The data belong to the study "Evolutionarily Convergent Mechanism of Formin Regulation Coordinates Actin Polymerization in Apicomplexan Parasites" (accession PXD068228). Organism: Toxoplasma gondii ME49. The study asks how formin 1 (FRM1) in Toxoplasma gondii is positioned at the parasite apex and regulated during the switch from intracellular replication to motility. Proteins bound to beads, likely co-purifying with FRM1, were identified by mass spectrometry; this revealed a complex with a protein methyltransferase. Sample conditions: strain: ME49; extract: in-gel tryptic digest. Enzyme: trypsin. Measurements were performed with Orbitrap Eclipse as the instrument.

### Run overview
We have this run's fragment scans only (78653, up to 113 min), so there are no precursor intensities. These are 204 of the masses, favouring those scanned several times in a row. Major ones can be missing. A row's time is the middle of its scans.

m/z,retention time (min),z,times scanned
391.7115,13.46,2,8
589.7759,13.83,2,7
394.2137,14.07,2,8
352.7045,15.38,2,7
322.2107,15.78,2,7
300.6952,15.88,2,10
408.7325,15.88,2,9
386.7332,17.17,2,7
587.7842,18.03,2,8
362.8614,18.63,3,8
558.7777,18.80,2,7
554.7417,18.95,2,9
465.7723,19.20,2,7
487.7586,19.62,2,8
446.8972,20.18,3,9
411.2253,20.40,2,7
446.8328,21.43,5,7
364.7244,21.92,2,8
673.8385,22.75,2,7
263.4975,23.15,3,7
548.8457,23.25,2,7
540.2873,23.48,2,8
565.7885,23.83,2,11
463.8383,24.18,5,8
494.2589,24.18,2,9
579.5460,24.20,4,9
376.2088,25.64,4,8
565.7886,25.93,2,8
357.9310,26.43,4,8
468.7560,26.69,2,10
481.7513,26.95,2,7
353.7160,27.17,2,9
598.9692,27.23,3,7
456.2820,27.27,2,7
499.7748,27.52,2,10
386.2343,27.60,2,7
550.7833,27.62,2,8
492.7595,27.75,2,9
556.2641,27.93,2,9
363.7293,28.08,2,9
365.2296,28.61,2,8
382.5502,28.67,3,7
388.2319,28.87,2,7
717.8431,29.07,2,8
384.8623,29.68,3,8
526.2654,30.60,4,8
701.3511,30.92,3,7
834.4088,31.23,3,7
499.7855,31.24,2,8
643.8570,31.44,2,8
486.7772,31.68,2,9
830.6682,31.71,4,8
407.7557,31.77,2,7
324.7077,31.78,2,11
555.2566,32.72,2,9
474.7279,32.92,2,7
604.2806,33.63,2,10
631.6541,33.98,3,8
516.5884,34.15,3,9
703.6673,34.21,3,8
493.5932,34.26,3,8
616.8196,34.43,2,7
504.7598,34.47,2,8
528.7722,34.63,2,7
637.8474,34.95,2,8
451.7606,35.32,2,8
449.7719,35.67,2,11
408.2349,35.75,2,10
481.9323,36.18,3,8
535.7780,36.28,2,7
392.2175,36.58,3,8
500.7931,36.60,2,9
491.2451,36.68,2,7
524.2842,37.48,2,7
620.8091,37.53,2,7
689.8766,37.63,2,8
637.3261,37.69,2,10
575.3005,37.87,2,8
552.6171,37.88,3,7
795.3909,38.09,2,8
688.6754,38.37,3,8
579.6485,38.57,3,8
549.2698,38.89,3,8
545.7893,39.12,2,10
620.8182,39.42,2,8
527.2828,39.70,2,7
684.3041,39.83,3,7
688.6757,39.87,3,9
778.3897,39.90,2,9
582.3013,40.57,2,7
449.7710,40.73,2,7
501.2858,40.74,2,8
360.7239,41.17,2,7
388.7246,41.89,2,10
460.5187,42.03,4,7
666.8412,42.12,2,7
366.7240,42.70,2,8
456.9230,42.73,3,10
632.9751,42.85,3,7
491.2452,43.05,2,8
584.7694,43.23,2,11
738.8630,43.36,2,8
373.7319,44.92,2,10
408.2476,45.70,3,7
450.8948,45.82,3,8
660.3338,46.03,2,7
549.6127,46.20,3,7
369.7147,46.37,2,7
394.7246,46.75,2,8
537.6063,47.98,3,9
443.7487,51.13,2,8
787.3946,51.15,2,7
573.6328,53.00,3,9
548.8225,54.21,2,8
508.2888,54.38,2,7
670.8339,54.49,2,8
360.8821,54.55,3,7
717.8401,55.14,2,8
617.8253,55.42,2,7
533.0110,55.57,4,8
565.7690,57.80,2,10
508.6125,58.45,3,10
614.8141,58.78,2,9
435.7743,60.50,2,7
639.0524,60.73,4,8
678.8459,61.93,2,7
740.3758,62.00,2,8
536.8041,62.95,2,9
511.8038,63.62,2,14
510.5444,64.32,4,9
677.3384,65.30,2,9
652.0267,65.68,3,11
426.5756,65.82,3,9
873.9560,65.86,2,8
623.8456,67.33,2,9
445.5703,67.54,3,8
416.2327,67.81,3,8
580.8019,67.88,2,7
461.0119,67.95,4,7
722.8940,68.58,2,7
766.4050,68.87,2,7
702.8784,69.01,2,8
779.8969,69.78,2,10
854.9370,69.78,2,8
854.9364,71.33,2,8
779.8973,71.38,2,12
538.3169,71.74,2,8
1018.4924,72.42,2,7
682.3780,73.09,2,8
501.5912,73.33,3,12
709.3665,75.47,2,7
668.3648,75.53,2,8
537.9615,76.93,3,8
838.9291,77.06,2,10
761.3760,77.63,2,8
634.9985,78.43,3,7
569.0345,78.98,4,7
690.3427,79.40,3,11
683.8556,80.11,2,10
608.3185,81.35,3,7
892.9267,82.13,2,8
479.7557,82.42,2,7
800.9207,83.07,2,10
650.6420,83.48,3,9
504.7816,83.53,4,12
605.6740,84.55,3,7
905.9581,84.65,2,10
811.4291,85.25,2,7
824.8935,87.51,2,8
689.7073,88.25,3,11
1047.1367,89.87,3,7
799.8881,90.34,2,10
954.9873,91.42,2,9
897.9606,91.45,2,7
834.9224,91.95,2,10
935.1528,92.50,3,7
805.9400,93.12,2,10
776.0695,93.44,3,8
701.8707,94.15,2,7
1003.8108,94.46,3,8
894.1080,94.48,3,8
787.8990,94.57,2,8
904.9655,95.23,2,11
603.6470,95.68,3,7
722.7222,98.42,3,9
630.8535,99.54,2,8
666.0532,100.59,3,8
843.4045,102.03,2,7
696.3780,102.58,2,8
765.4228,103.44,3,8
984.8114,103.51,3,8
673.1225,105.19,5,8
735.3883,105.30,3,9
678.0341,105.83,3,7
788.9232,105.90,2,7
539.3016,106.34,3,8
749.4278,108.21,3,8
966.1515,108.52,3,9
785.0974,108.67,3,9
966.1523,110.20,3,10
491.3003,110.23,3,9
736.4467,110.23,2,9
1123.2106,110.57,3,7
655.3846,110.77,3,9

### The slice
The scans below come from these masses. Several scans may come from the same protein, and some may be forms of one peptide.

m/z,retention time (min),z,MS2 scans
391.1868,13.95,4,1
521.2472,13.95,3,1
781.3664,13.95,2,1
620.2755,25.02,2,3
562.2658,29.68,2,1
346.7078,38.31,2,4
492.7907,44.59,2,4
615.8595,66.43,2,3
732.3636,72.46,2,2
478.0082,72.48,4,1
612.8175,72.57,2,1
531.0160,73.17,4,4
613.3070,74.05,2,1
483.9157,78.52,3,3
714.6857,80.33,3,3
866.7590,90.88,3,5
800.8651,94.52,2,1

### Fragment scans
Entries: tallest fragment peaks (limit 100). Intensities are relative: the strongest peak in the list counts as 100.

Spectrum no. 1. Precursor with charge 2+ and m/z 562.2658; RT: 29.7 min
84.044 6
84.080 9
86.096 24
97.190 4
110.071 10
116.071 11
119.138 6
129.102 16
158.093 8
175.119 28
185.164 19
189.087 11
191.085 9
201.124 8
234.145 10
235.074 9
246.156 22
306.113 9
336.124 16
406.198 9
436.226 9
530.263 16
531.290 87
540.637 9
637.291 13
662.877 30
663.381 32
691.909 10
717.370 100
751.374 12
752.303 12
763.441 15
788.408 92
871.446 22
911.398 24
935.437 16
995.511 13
Call: TSM[Oxidation]AWGVEAR - near certain
From: asparagine synthase (glutamine-hydrolyzing) (TGME49_253430, A0A125YQ68)
What each peak is:
84.044 imm. E-H2O
158.093 y1-NH3
175.119 y1
189.087 b2
235.074 int SM[Oxidation]
246.156 y2
306.113 int SM[Oxidation]A
336.124 b3
530.263 prec-CH4SO^2+
531.290 y5
717.370 y6
788.408 y7
871.446 y8-CH4SO
935.437 y8

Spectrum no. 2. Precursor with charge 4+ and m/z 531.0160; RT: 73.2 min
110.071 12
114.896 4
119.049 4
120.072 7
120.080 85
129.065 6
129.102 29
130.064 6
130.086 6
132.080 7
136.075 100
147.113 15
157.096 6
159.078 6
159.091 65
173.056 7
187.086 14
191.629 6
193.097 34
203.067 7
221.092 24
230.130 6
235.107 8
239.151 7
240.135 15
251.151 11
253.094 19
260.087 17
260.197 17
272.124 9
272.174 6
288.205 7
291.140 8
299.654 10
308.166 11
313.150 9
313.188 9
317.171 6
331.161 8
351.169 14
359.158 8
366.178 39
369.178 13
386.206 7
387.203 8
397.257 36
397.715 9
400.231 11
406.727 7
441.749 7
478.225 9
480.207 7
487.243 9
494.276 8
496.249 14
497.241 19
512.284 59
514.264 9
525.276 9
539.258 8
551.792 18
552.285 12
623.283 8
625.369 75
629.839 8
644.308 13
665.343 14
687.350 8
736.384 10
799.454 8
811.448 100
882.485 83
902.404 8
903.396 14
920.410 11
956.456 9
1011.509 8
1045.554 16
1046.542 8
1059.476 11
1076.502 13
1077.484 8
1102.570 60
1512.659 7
Call: QKEQFSDGVGYAWIDHLK - near certain
From: asparagine synthase (glutamine-hydrolyzing) (TGME49_253430, A0A125YQ68)
What each peak is:
110.071 imm. H
120.080 b2-H2O^2+
129.102 y1-H2O
130.086 y1-NH3
136.075 imm. Y
147.113 y1
157.096 int GV
159.091 imm. W
173.056 int DG
193.097 int GY-CO
203.067 int SD
221.092 int GY
235.107 int FS
239.151 b2-H2O
240.135 b2-NH3
251.151 int HL
253.094 int DH
260.087 int SDG
260.197 y2
272.124 int DGV
313.188 y5^2+
359.158 int SDGV
366.178 b6-NH3^2+
369.178 b3-NH3
386.206 b3
397.257 y3
397.715 y6-NH3^2+
441.749 y7^2+
494.276 y4-H2O
496.249 b4-H2O
497.241 b4-NH3
512.284 y4
514.264 b4
551.792 y9^2+
625.369 y5
629.839 y11^2+
644.308 b5-NH3
687.350 y12^2+
811.448 y6
882.485 y7
902.404 b8-H2O
903.396 b8-NH3
920.410 b8
1045.554 y8
1059.476 b10-NH3
1076.502 b10
1102.570 y9

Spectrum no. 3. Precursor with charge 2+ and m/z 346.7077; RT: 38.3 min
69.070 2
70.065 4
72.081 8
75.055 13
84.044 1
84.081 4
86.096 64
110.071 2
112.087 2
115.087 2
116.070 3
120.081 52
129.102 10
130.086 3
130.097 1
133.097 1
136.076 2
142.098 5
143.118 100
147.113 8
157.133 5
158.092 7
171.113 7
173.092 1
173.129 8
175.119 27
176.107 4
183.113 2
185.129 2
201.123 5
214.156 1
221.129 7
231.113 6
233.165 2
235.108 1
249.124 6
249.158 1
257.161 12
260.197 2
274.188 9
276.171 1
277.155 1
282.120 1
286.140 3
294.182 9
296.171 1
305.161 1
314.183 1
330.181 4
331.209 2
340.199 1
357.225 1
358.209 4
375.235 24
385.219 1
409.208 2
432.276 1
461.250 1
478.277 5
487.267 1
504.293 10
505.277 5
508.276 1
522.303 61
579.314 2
Call: no confident match

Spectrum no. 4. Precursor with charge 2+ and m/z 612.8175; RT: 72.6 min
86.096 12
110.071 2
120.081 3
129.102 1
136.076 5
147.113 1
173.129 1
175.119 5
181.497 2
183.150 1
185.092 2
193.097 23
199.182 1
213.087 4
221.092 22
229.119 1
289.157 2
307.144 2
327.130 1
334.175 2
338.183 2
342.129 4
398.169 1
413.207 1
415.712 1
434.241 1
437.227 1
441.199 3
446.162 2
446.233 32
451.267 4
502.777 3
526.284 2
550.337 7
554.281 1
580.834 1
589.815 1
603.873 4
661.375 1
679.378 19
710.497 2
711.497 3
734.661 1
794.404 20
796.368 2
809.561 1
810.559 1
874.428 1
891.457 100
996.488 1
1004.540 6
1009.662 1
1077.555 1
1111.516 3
Call: GYLPDEVLYR - near certain
From: asparagine synthase (glutamine-hydrolyzing) (TGME49_253430, A0A125YQ68)
What each peak is:
86.096 imm. L/I
136.076 imm. Y
175.119 y1
185.092 int PD-CO
193.097 a2
213.087 int PD
221.092 b2
229.119 int EV
334.175 b3
338.183 y2
342.129 int PDE
434.241 y3-NH3
437.227 y7-H2O^2+
441.199 int PDEV
446.233 y7^2+
451.267 y3
502.777 y8^2+
550.337 y4
554.281 int PDEVL
679.378 y5
794.404 y6
874.428 y7-NH3
891.457 y7
1004.540 y8

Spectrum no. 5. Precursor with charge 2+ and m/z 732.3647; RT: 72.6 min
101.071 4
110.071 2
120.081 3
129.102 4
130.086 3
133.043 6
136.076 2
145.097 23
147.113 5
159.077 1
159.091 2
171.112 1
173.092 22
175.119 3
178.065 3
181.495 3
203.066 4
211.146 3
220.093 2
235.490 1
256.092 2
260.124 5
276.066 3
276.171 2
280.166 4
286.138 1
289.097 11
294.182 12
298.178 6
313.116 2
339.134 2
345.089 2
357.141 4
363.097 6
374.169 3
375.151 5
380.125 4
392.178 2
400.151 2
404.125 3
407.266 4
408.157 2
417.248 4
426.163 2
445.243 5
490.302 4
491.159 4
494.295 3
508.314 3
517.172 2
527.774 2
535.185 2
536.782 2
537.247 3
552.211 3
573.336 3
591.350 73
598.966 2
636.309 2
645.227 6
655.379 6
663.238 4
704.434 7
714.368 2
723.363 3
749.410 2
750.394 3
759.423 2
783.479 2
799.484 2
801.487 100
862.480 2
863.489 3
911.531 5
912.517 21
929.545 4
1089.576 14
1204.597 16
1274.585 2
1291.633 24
Call: TASDC[Carbamidomethyl]QPLPSLFK - near certain
From: asparagine synthase (glutamine-hydrolyzing) (TGME49_253430, A0A125YQ68)
What each peak is:
101.071 imm. Q
120.081 imm. F
129.102 y1-H2O
130.086 y1-NH3
133.043 imm. C(cam)
145.097 a2
147.113 y1
159.077 int AS
173.092 b2
203.066 int SD
211.146 int PL
260.124 b3
276.066 int DC[Carbamidomethyl]
276.171 y2-H2O
280.166 int LPS-H2O
289.097 int C[Carbamidomethyl]Q
294.182 y2
298.178 int LPS
345.089 int SDC[Carbamidomethyl]-H2O
357.141 b4-H2O
363.097 int SDC[Carbamidomethyl]
375.151 b4
404.125 int DC[Carbamidomethyl]Q
407.266 y3
445.243 int PSLF
491.159 int SDC[Carbamidomethyl]Q
494.295 y4
508.314 int PLPSL
517.172 b5-H2O
535.185 b5
536.782 y9-NH3^2+
573.336 y5-H2O
591.350 y5
645.227 b6-H2O
655.379 int PLPSLF
663.238 b6
704.434 y6
723.363 prec-H2O^2+
783.479 y7-H2O
801.487 y7
911.531 y8-H2O
912.517 y8-NH3
929.545 y8
1089.576 y9
1204.597 y10
1291.633 y11

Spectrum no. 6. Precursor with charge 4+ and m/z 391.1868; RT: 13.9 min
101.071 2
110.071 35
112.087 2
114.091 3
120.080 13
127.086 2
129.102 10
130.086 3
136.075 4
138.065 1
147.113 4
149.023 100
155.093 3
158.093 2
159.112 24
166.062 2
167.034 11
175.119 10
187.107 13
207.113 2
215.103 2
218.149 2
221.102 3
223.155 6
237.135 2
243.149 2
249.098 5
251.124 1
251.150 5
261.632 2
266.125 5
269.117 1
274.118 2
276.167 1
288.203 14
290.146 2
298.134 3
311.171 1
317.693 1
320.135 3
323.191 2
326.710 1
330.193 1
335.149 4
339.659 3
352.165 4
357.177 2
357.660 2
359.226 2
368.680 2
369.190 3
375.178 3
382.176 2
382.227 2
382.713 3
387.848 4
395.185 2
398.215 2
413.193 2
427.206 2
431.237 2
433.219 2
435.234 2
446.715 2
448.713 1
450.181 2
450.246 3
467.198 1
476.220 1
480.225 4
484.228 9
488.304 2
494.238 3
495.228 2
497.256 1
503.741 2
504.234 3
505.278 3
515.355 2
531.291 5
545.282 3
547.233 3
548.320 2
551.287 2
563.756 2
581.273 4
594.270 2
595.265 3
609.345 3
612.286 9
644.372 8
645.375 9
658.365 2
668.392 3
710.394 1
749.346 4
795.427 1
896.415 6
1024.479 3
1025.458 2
Call: SVDVHQFHQGHRD - near certain
From: asparagine synthase (glutamine-hydrolyzing) (TGME49_253430, A0A125YQ68)
What each peak is:
101.071 imm. Q
110.071 imm. H
112.087 imm. R-NH3
120.080 imm. F
159.112 a2
187.107 b2
290.146 y2
298.134 y5-NH3^2+
352.165 int DVH
375.178 y6^2+
387.848 y9^3+
413.193 int HQF
427.206 y3
448.713 y7^2+
467.198 y4-NH3
480.225 int DVHQ
484.228 y4
503.741 y8-H2O^2+
504.234 y8-NH3^2+
581.273 y9^2+
594.270 y5-H2O
595.265 y5-NH3
612.286 y5
749.346 y6
896.415 y7
1024.479 y8

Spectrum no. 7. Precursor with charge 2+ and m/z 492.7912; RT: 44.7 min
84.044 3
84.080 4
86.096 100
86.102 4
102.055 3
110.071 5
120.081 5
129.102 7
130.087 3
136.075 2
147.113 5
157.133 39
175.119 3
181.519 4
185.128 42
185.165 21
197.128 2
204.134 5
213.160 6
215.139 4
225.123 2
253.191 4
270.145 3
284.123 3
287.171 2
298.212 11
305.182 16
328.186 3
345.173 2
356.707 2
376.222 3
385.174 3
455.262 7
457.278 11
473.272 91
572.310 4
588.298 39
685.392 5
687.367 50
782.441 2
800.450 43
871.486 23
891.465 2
Call: LAIVDPATGK - near certain
From: asparagine synthase (glutamine-hydrolyzing) (TGME49_253430, A0A125YQ68)
What each peak is:
84.080 imm. K-NH3
86.096 imm. L/I
129.102 y1-H2O
130.087 y1-NH3
147.113 y1
157.133 a2
185.128 b2
185.165 int IV-CO
204.134 y2
213.160 int IV
270.145 int PAT
284.123 int DPA
287.171 y3-H2O
298.212 b3
305.182 y3
328.186 int IVD
376.222 y4
385.174 int DPAT
455.262 y5-H2O
473.272 y5
588.298 y6
687.367 y7
782.441 y8-H2O
800.450 y8
871.486 y9

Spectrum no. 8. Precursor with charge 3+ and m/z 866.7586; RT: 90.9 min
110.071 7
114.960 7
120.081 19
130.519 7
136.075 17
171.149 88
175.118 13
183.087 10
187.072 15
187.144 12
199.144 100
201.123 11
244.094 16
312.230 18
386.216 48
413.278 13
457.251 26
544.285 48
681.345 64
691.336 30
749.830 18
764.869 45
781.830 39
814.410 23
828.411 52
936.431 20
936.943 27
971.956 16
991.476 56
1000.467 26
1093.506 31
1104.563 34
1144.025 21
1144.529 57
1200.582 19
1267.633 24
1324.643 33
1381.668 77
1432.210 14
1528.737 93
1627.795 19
Call: VVLTGEGADEVFGGYLYFHSAPNR - near certain
From: asparagine synthase (glutamine-hydrolyzing) (TGME49_253430, A0A125YQ68)
What each peak is:
110.071 imm. H
120.081 imm. F
136.075 imm. Y
171.149 a2
175.118 y1
187.072 int GE
199.144 b2
244.094 int GEG
312.230 b3
386.216 y3
413.278 b4
457.251 y4
544.285 y5
681.345 y6
691.336 y12^2+
764.869 y13^2+
814.410 y14^2+
828.411 y7
936.431 y16^2+
971.956 y17^2+
991.476 y8
1000.467 y18^2+
1093.506 y20^2+
1104.563 y9
1144.025 y21^2+
1200.582 y22^2+
1267.633 y10
1324.643 y11
1381.668 y12
1528.737 y13
1627.795 y14

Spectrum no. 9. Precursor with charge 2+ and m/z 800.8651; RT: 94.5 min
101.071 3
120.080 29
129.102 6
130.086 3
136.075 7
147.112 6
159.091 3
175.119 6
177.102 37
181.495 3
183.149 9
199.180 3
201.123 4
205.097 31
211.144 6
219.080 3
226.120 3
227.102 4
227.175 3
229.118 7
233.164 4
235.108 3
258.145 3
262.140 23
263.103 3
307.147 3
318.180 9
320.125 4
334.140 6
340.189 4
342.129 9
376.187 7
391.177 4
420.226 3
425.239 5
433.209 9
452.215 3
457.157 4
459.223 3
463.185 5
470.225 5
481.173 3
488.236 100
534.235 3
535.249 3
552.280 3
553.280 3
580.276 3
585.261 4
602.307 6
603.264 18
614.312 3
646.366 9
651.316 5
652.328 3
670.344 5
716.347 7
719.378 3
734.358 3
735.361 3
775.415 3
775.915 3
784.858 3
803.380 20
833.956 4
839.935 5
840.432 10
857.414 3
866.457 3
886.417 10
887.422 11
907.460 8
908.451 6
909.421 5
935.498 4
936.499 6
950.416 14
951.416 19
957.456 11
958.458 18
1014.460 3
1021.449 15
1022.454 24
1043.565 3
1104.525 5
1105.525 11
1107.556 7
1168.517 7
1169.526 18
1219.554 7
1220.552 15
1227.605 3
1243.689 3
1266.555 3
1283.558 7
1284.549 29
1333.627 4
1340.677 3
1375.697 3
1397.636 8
Call: GFLDFAM[Oxidation]SIDPEDK - near certain
From: asparagine synthase (glutamine-hydrolyzing) (TGME49_253430, A0A125YQ68)
What each peak is:
120.080 imm. F
129.102 y1-H2O
130.086 y1-NH3
147.112 y1
177.102 a2
201.123 int SI
205.097 b2
219.080 int AM[Oxidation]
227.102 int PE
229.118 int LD
235.108 int DF-CO
262.140 y2
263.103 int DF
318.180 b3
334.140 int DFA
342.129 int DPE
376.187 int FLD
391.177 y3
433.209 b4
457.157 int DPED
463.185 int M[Oxidation]SID
470.225 y4-H2O
481.173 int DFAM[Oxidation]
488.236 y4
552.280 a5
580.276 b5
585.261 y5-H2O
603.264 y5
651.316 b6
716.347 y6
803.380 y7
886.417 y8-CH4SO
887.422 y8-CH4SO isotope
950.416 y8
957.456 y9-CH4SO
1021.449 y9
1104.525 y10-CH4SO
1168.517 y10
1219.554 y11-CH4SO
1283.558 y11

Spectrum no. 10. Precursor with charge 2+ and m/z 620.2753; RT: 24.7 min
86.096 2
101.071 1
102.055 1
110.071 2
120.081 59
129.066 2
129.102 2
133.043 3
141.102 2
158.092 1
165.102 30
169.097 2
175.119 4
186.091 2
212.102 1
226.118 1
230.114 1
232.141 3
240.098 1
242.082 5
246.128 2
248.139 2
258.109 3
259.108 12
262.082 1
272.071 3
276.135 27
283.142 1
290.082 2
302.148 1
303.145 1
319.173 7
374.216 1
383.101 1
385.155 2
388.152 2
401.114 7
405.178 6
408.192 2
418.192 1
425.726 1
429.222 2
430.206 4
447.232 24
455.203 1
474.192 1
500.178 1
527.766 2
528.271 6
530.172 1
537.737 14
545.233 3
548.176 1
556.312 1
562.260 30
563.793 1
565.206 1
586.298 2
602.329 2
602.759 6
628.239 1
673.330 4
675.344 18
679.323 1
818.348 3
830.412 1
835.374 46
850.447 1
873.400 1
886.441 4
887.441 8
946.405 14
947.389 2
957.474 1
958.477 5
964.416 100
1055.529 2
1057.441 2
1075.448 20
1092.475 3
Call: FQEC[Carbamidomethyl]IDQSGR - near certain
From: asparagine synthase (glutamine-hydrolyzing) (TGME49_253430, A0A125YQ68)
What each peak is:
86.096 imm. L/I
101.071 imm. Q
102.055 imm. E
120.081 imm. F
133.043 imm. C(cam)
158.092 y1-NH3
175.119 y1
230.114 int QE-CO
232.141 y2
240.098 int QE-H2O
248.139 a2
258.109 int QE
259.108 b2-NH3
272.071 int EC[Carbamidomethyl]-H2O
276.135 b2
290.082 int EC[Carbamidomethyl]
302.148 y3-NH3
319.173 y3
388.152 b3-NH3
405.178 b3
418.192 y7^2+
429.222 y4-H2O
430.206 y4-NH3
447.232 y4
537.737 y9-H2O^2+
545.233 y5-NH3
548.176 b4-NH3
562.260 y5
565.206 b4
675.344 y6
818.348 y7-NH3
835.374 y7
946.405 y8-H2O
947.389 y8-NH3
964.416 y8
1075.448 y9-NH3
1092.475 y9

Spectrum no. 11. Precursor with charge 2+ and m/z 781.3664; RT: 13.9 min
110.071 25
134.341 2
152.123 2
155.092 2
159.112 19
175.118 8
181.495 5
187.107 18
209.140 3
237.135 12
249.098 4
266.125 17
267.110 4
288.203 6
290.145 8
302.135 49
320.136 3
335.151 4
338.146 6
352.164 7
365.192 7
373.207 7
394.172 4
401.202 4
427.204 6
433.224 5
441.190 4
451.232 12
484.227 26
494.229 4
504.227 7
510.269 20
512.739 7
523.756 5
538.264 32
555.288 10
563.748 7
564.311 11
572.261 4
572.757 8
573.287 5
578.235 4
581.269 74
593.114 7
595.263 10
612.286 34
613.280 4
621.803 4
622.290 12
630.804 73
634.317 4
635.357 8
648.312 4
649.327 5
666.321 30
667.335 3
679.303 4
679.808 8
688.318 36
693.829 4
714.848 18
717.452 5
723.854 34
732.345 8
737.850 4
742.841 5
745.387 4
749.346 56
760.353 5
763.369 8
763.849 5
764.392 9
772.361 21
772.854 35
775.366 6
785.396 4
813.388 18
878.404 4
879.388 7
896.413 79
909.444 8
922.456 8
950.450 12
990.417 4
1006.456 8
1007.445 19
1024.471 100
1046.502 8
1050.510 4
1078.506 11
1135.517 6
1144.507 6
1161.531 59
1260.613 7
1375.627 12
The same neutral mass as scan 6, at another charge and at about the same time. The peaks in common include that scan's y2, y3, y4, y5, y6, y7, y8 and y9^2+.
Call: SVDVHQFHQGHRD - near certain
From: asparagine synthase (glutamine-hydrolyzing) (TGME49_253430, A0A125YQ68)
What each peak is:
110.071 imm. H
159.112 a2
187.107 b2
209.140 int VH-CO
237.135 int VH
266.125 int HQ
290.145 y2
302.135 b3
352.164 int DVH
365.192 int VHQ
373.207 a4
401.202 b4
427.204 y3
451.232 int VDVH
484.227 y4
504.227 y8-NH3^2+
510.269 a5
512.739 y8^2+
538.264 b5
572.261 y9-H2O^2+
572.757 y9-NH3^2+
581.269 y9^2+
595.263 y5-NH3
612.286 y5
621.803 y10-H2O^2+
622.290 y10-NH3^2+
630.804 y10^2+
648.312 b6-H2O
666.321 b6
679.808 y11-NH3^2+
688.318 y11^2+
714.848 b12^2+
737.850 y12^2+
749.346 y6
772.361 prec-H2O^2+
772.854 prec-NH3^2+
785.396 a7
813.388 b7
878.404 y7-H2O
879.388 y7-NH3
896.413 y7
922.456 a8
950.450 b8
1006.456 y8-H2O
1007.445 y8-NH3
1024.471 y8
1050.510 a9
1078.506 b9
1144.507 y9-NH3
1161.531 y9
1375.627 y11

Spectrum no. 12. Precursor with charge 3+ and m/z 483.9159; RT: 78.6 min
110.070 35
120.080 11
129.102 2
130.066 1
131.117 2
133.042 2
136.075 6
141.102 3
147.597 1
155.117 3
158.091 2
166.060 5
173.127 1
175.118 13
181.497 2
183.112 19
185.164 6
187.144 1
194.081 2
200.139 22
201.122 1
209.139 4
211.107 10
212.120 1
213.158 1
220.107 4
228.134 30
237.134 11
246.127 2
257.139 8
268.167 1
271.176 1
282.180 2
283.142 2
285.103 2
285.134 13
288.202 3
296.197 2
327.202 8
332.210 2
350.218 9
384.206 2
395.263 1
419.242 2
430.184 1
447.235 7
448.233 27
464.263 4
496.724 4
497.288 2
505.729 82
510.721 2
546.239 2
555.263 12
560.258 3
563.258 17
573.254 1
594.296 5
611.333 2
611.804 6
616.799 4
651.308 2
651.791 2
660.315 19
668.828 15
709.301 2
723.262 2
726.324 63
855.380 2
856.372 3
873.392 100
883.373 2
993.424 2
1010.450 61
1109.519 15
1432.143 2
Call: LNLVHFYDC[Carbamidomethyl]LR - near certain
From: asparagine synthase (glutamine-hydrolyzing) (TGME49_253430, A0A125YQ68)
What each peak is:
110.070 imm. H
120.080 imm. F
133.042 imm. C(cam)
136.075 imm. Y
158.091 y1-NH3
175.118 y1
185.164 int LV-CO
200.139 a2
209.139 int VH-CO
211.107 b2-NH3
213.158 int LV
228.134 b2
237.134 int VH
257.139 int HF-CO
271.176 y2-NH3
285.134 int HF
288.202 y2
327.202 int NLV
350.218 int LVH
448.233 y3
464.263 int NLVH
496.724 y7-H2O^2+
497.288 int LVHF
505.729 y7^2+
546.239 y4-NH3
555.263 y8^2+
563.258 y4
573.254 b9-NH3^2+
611.804 y9^2+
660.315 y10-NH3^2+
668.828 y10^2+
709.301 y5-NH3
726.324 y5
855.380 y6-H2O
856.372 y6-NH3
873.392 y6
993.424 y7-NH3
1010.450 y7
1109.519 y8

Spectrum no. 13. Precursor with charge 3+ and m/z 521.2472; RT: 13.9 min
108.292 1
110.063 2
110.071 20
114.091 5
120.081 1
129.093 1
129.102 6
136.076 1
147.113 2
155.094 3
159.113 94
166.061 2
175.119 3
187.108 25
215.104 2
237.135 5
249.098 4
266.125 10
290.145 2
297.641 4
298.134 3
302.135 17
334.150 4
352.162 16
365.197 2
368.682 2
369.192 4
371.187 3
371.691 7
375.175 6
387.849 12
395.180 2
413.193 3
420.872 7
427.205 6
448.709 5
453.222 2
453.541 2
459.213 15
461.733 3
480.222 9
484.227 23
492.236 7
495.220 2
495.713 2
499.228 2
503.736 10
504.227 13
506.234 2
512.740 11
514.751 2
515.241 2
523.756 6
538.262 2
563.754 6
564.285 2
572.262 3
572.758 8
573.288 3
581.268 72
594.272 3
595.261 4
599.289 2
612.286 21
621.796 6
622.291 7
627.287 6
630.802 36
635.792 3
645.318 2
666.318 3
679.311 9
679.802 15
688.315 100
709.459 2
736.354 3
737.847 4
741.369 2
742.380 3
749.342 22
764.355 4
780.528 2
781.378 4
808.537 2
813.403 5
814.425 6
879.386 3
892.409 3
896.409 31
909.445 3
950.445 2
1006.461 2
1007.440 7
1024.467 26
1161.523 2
Same neutral mass as scan 11, at another charge and at about the same time. Shared peaks include scan 11's y7, y8, y8^2+, y9, y9^2+, y10^2+, y11^2+ and y12^2+.
Call: SVDVHQFHQGHRD - near certain
From: asparagine synthase (glutamine-hydrolyzing) (TGME49_253430, A0A125YQ68)
What each peak is:
110.071 imm. H
120.081 imm. F
159.113 a2
187.108 b2
215.104 int VD
237.135 int VH
266.125 int HQ
290.145 y2
297.641 y5-H2O^2+
298.134 y5-NH3^2+
302.135 b3
352.162 int DVH
375.175 y6^2+
413.193 int HQF
420.872 y10^3+
427.205 y3
448.709 y7^2+
459.213 y11^3+
480.222 int DVHQ
484.227 y4
492.236 y12^3+
503.736 y8-H2O^2+
504.227 y8-NH3^2+
512.740 y8^2+
515.241 prec-H2O^3+
538.262 b5
572.262 y9-H2O^2+
572.758 y9-NH3^2+
581.268 y9^2+
594.272 y5-H2O
595.261 y5-NH3
612.286 y5
621.796 y10-H2O^2+
622.291 y10-NH3^2+
630.802 y10^2+
666.318 b6
679.311 y11-H2O^2+
679.802 y11-NH3^2+
688.315 y11^2+
737.847 y12^2+
749.342 y6
879.386 y7-NH3
896.409 y7
950.445 b8
1006.461 y8-H2O
1007.440 y8-NH3
1024.467 y8
1161.523 y9

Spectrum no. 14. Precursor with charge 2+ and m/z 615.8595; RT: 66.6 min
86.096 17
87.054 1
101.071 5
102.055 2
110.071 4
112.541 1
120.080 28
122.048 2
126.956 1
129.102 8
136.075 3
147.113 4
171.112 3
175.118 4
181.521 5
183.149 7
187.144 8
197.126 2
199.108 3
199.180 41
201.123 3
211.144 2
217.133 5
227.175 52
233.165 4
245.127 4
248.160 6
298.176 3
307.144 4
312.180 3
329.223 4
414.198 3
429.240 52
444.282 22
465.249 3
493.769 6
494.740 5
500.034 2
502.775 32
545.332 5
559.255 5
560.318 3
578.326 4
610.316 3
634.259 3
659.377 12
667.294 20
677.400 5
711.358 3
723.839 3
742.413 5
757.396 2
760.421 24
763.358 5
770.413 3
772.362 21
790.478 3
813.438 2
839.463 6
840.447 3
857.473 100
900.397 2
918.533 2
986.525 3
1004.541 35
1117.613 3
Call: LLFPTNTPVTK - near certain
From: asparagine synthase (glutamine-hydrolyzing) (TGME49_253430, A0A125YQ68)
What each peak is:
86.096 imm. L/I
87.054 imm. N
120.080 imm. F
129.102 y1-H2O
147.113 y1
171.112 int PT-CO
197.126 int PV
199.108 int PT
199.180 a2
201.123 int VT
217.133 int FP-CO
227.175 b2
245.127 int FP
248.160 y2
298.176 int TPV
414.198 int PTNT
429.240 y8^2+
444.282 y4
493.769 y9-H2O^2+
502.775 y9^2+
545.332 y5
610.316 int PTNTPV
659.377 y6
742.413 y7-H2O
760.421 y7
770.413 b7-NH3
839.463 y8-H2O
840.447 y8-NH3
857.473 y8
986.525 y9-H2O
1004.541 y9
Likely co-fragmented peptide: EVVHIVLQPLSEEPTRPC[Carbamidomethyl]SDR (4+, m/z 616.07): y1 175.118, b4 465.249, b5 578.326, y5 634.259, b6 677.400, b7 790.478

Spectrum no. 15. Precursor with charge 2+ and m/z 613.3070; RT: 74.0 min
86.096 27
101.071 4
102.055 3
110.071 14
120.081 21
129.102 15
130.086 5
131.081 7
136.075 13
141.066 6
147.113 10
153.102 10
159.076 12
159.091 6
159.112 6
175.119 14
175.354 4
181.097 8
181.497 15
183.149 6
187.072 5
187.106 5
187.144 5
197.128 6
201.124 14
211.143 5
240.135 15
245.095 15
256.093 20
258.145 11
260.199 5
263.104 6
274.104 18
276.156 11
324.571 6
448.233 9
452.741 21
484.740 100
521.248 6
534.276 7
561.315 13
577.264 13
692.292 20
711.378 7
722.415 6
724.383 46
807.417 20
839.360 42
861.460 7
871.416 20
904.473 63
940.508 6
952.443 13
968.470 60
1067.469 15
Call: ASVPM[Oxidation]YLLC[Carbamidomethyl]R - near certain
From: asparagine synthase (glutamine-hydrolyzing) (TGME49_253430, A0A125YQ68)
What each peak is:
86.096 imm. L/I
131.081 a2
136.075 imm. Y
141.066 b2-H2O
159.076 b2
159.112 int SV-CO
175.119 y1
187.106 int SV
197.128 int VP
240.135 b3-H2O
245.095 int PM[Oxidation]
258.145 b3
448.233 y3
452.741 y7-CH4SO^2+
484.740 y7^2+
534.276 y8^2+
561.315 y4
724.383 y5
807.417 y6-CH4SO
871.416 y6
904.473 y7-CH4SO
968.470 y7
Likely co-fragmented peptide: ASDLFDWDEK (2+, m/z 613.27): y1 147.113, b3 274.104, y2 276.156, y4 577.264, y5 692.292, y6 839.360, y7 952.443, y8 1067.469

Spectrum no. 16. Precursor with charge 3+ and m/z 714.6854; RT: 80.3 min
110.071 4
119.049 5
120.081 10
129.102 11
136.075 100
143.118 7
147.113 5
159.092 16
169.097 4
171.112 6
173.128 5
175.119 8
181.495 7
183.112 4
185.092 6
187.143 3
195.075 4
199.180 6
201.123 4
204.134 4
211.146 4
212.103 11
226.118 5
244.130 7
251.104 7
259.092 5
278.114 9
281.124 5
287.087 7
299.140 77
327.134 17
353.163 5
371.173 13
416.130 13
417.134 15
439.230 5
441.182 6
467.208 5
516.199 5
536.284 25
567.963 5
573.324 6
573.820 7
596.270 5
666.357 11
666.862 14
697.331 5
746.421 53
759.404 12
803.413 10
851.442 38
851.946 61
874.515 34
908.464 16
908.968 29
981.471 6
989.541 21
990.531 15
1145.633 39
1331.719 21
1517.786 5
Call: YYNPSWWGVDKPLPTYR - near certain
From: asparagine synthase (glutamine-hydrolyzing) (TGME49_253430, A0A125YQ68)
What each peak is:
136.075 imm. Y
159.092 imm. W
175.119 y1
185.092 int PS
211.146 int PL
212.103 int NP
244.130 int DK
278.114 int YN
299.140 a2
327.134 b2
353.163 int PSW-H2O
371.173 int PSW
439.230 y3
441.182 b3
536.284 y4
567.963 y14^3+
573.324 y10^2+
573.820 y10^2+ isotope
666.357 y11^2+
666.862 y11^2+ isotope
746.421 y6
759.404 y12^2+
851.442 y14^2+
851.946 y14^2+ isotope
874.515 y7
908.464 y15^2+
908.968 y15^2+ isotope
989.541 y8
1145.633 y10
1331.719 y11
1517.786 y12

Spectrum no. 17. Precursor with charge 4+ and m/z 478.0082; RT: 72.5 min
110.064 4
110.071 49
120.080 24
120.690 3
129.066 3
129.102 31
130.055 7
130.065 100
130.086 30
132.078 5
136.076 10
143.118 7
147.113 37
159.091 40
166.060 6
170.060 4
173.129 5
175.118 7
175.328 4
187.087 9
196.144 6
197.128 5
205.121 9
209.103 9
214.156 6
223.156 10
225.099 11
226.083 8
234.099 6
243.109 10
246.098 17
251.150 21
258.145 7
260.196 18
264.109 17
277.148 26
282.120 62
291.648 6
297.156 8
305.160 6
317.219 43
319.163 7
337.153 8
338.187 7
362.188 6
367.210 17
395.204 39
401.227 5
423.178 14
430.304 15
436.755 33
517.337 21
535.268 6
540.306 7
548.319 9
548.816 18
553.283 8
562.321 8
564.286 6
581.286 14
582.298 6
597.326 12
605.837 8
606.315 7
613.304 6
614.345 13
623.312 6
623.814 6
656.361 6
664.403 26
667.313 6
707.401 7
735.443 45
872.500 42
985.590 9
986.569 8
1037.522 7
Call: GSHIWTNQIHAFSIGLK - near certain
From: asparagine synthase (glutamine-hydrolyzing) (TGME49_253430, A0A125YQ68)
What each peak is:
110.071 imm. H
120.080 imm. F
129.102 y1-H2O
130.086 y1-NH3
147.113 y1
159.091 imm. W
209.103 int HA
223.156 int HI-CO
225.099 int SH
243.109 int NQ
251.150 int HI
258.145 int SIG
260.196 y2
264.109 b3-H2O
282.120 b3
317.219 y3
367.210 a4
395.204 b4
430.304 y4
436.755 y8^2+
517.337 y5
548.319 y10-H2O^2+
548.816 y10-NH3^2+
581.286 b5
605.837 y11-NH3^2+
614.345 y11^2+
623.312 b11^2+
623.814 b11^2+ isotope
656.361 y12-NH3^2+
664.403 y6
735.443 y7
872.500 y8
985.590 y9
1037.522 b9

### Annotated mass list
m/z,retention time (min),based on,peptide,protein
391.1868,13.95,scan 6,SVDVHQFHQGHRD,asparagine synthase (glutamine-hydrolyzing) (A0A125YQ68)
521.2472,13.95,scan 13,SVDVHQFHQGHRD,asparagine synthase (glutamine-hydrolyzing) (A0A125YQ68)
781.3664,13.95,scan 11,SVDVHQFHQGHRD,asparagine synthase (glutamine-hydrolyzing) (A0A125YQ68)
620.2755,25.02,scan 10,FQEC[Carbamidomethyl]IDQSGR,asparagine synthase (glutamine-hydrolyzing) (A0A125YQ68)
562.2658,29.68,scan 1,TSM[Oxidation]AWGVEAR,asparagine synthase (glutamine-hydrolyzing) (A0A125YQ68)
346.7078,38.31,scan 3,no label,-
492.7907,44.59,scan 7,LAIVDPATGK,asparagine synthase (glutamine-hydrolyzing) (A0A125YQ68)
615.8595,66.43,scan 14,LLFPTNTPVTK,asparagine synthase (glutamine-hydrolyzing) (A0A125YQ68)
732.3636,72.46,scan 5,TASDC[Carbamidomethyl]QPLPSLFK,asparagine synthase (glutamine-hydrolyzing) (A0A125YQ68)
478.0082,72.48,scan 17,GSHIWTNQIHAFSIGLK,asparagine synthase (glutamine-hydrolyzing) (A0A125YQ68)
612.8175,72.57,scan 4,GYLPDEVLYR,asparagine synthase (glutamine-hydrolyzing) (A0A125YQ68)
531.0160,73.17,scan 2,QKEQFSDGVGYAWIDHLK,asparagine synthase (glutamine-hydrolyzing) (A0A125YQ68)
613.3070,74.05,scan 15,ASVPM[Oxidation]YLLC[Carbamidomethyl]R,asparagine synthase (glutamine-hydrolyzing) (A0A125YQ68)
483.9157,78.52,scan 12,LNLVHFYDC[Carbamidomethyl]LR,asparagine synthase (glutamine-hydrolyzing) (A0A125YQ68)
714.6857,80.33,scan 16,YYNPSWWGVDKPLPTYR,asparagine synthase (glutamine-hydrolyzing) (A0A125YQ68)
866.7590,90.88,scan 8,VVLTGEGADEVFGGYLYFHSAPNR,asparagine synthase (glutamine-hydrolyzing) (A0A125YQ68)
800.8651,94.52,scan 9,GFLDFAM[Oxidation]SIDPEDK,asparagine synthase (glutamine-hydrolyzing) (A0A125YQ68)

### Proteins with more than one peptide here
- Scans 1, 2, 4, 5, 6, 7, 8, 9, 10, 11, 12, 13, 14, 15, 16 and 17: 14 peptides of asparagine synthase (glutamine-hydrolyzing) (TGME49_253430, A0A125YQ68). These scans cover residues 74-83, 122-134, 221-237, 291-307, 357-366, 375-398, 409-419, 423-432, 439-452, 470-497, 514-524 and 566-588 of its 588 residues.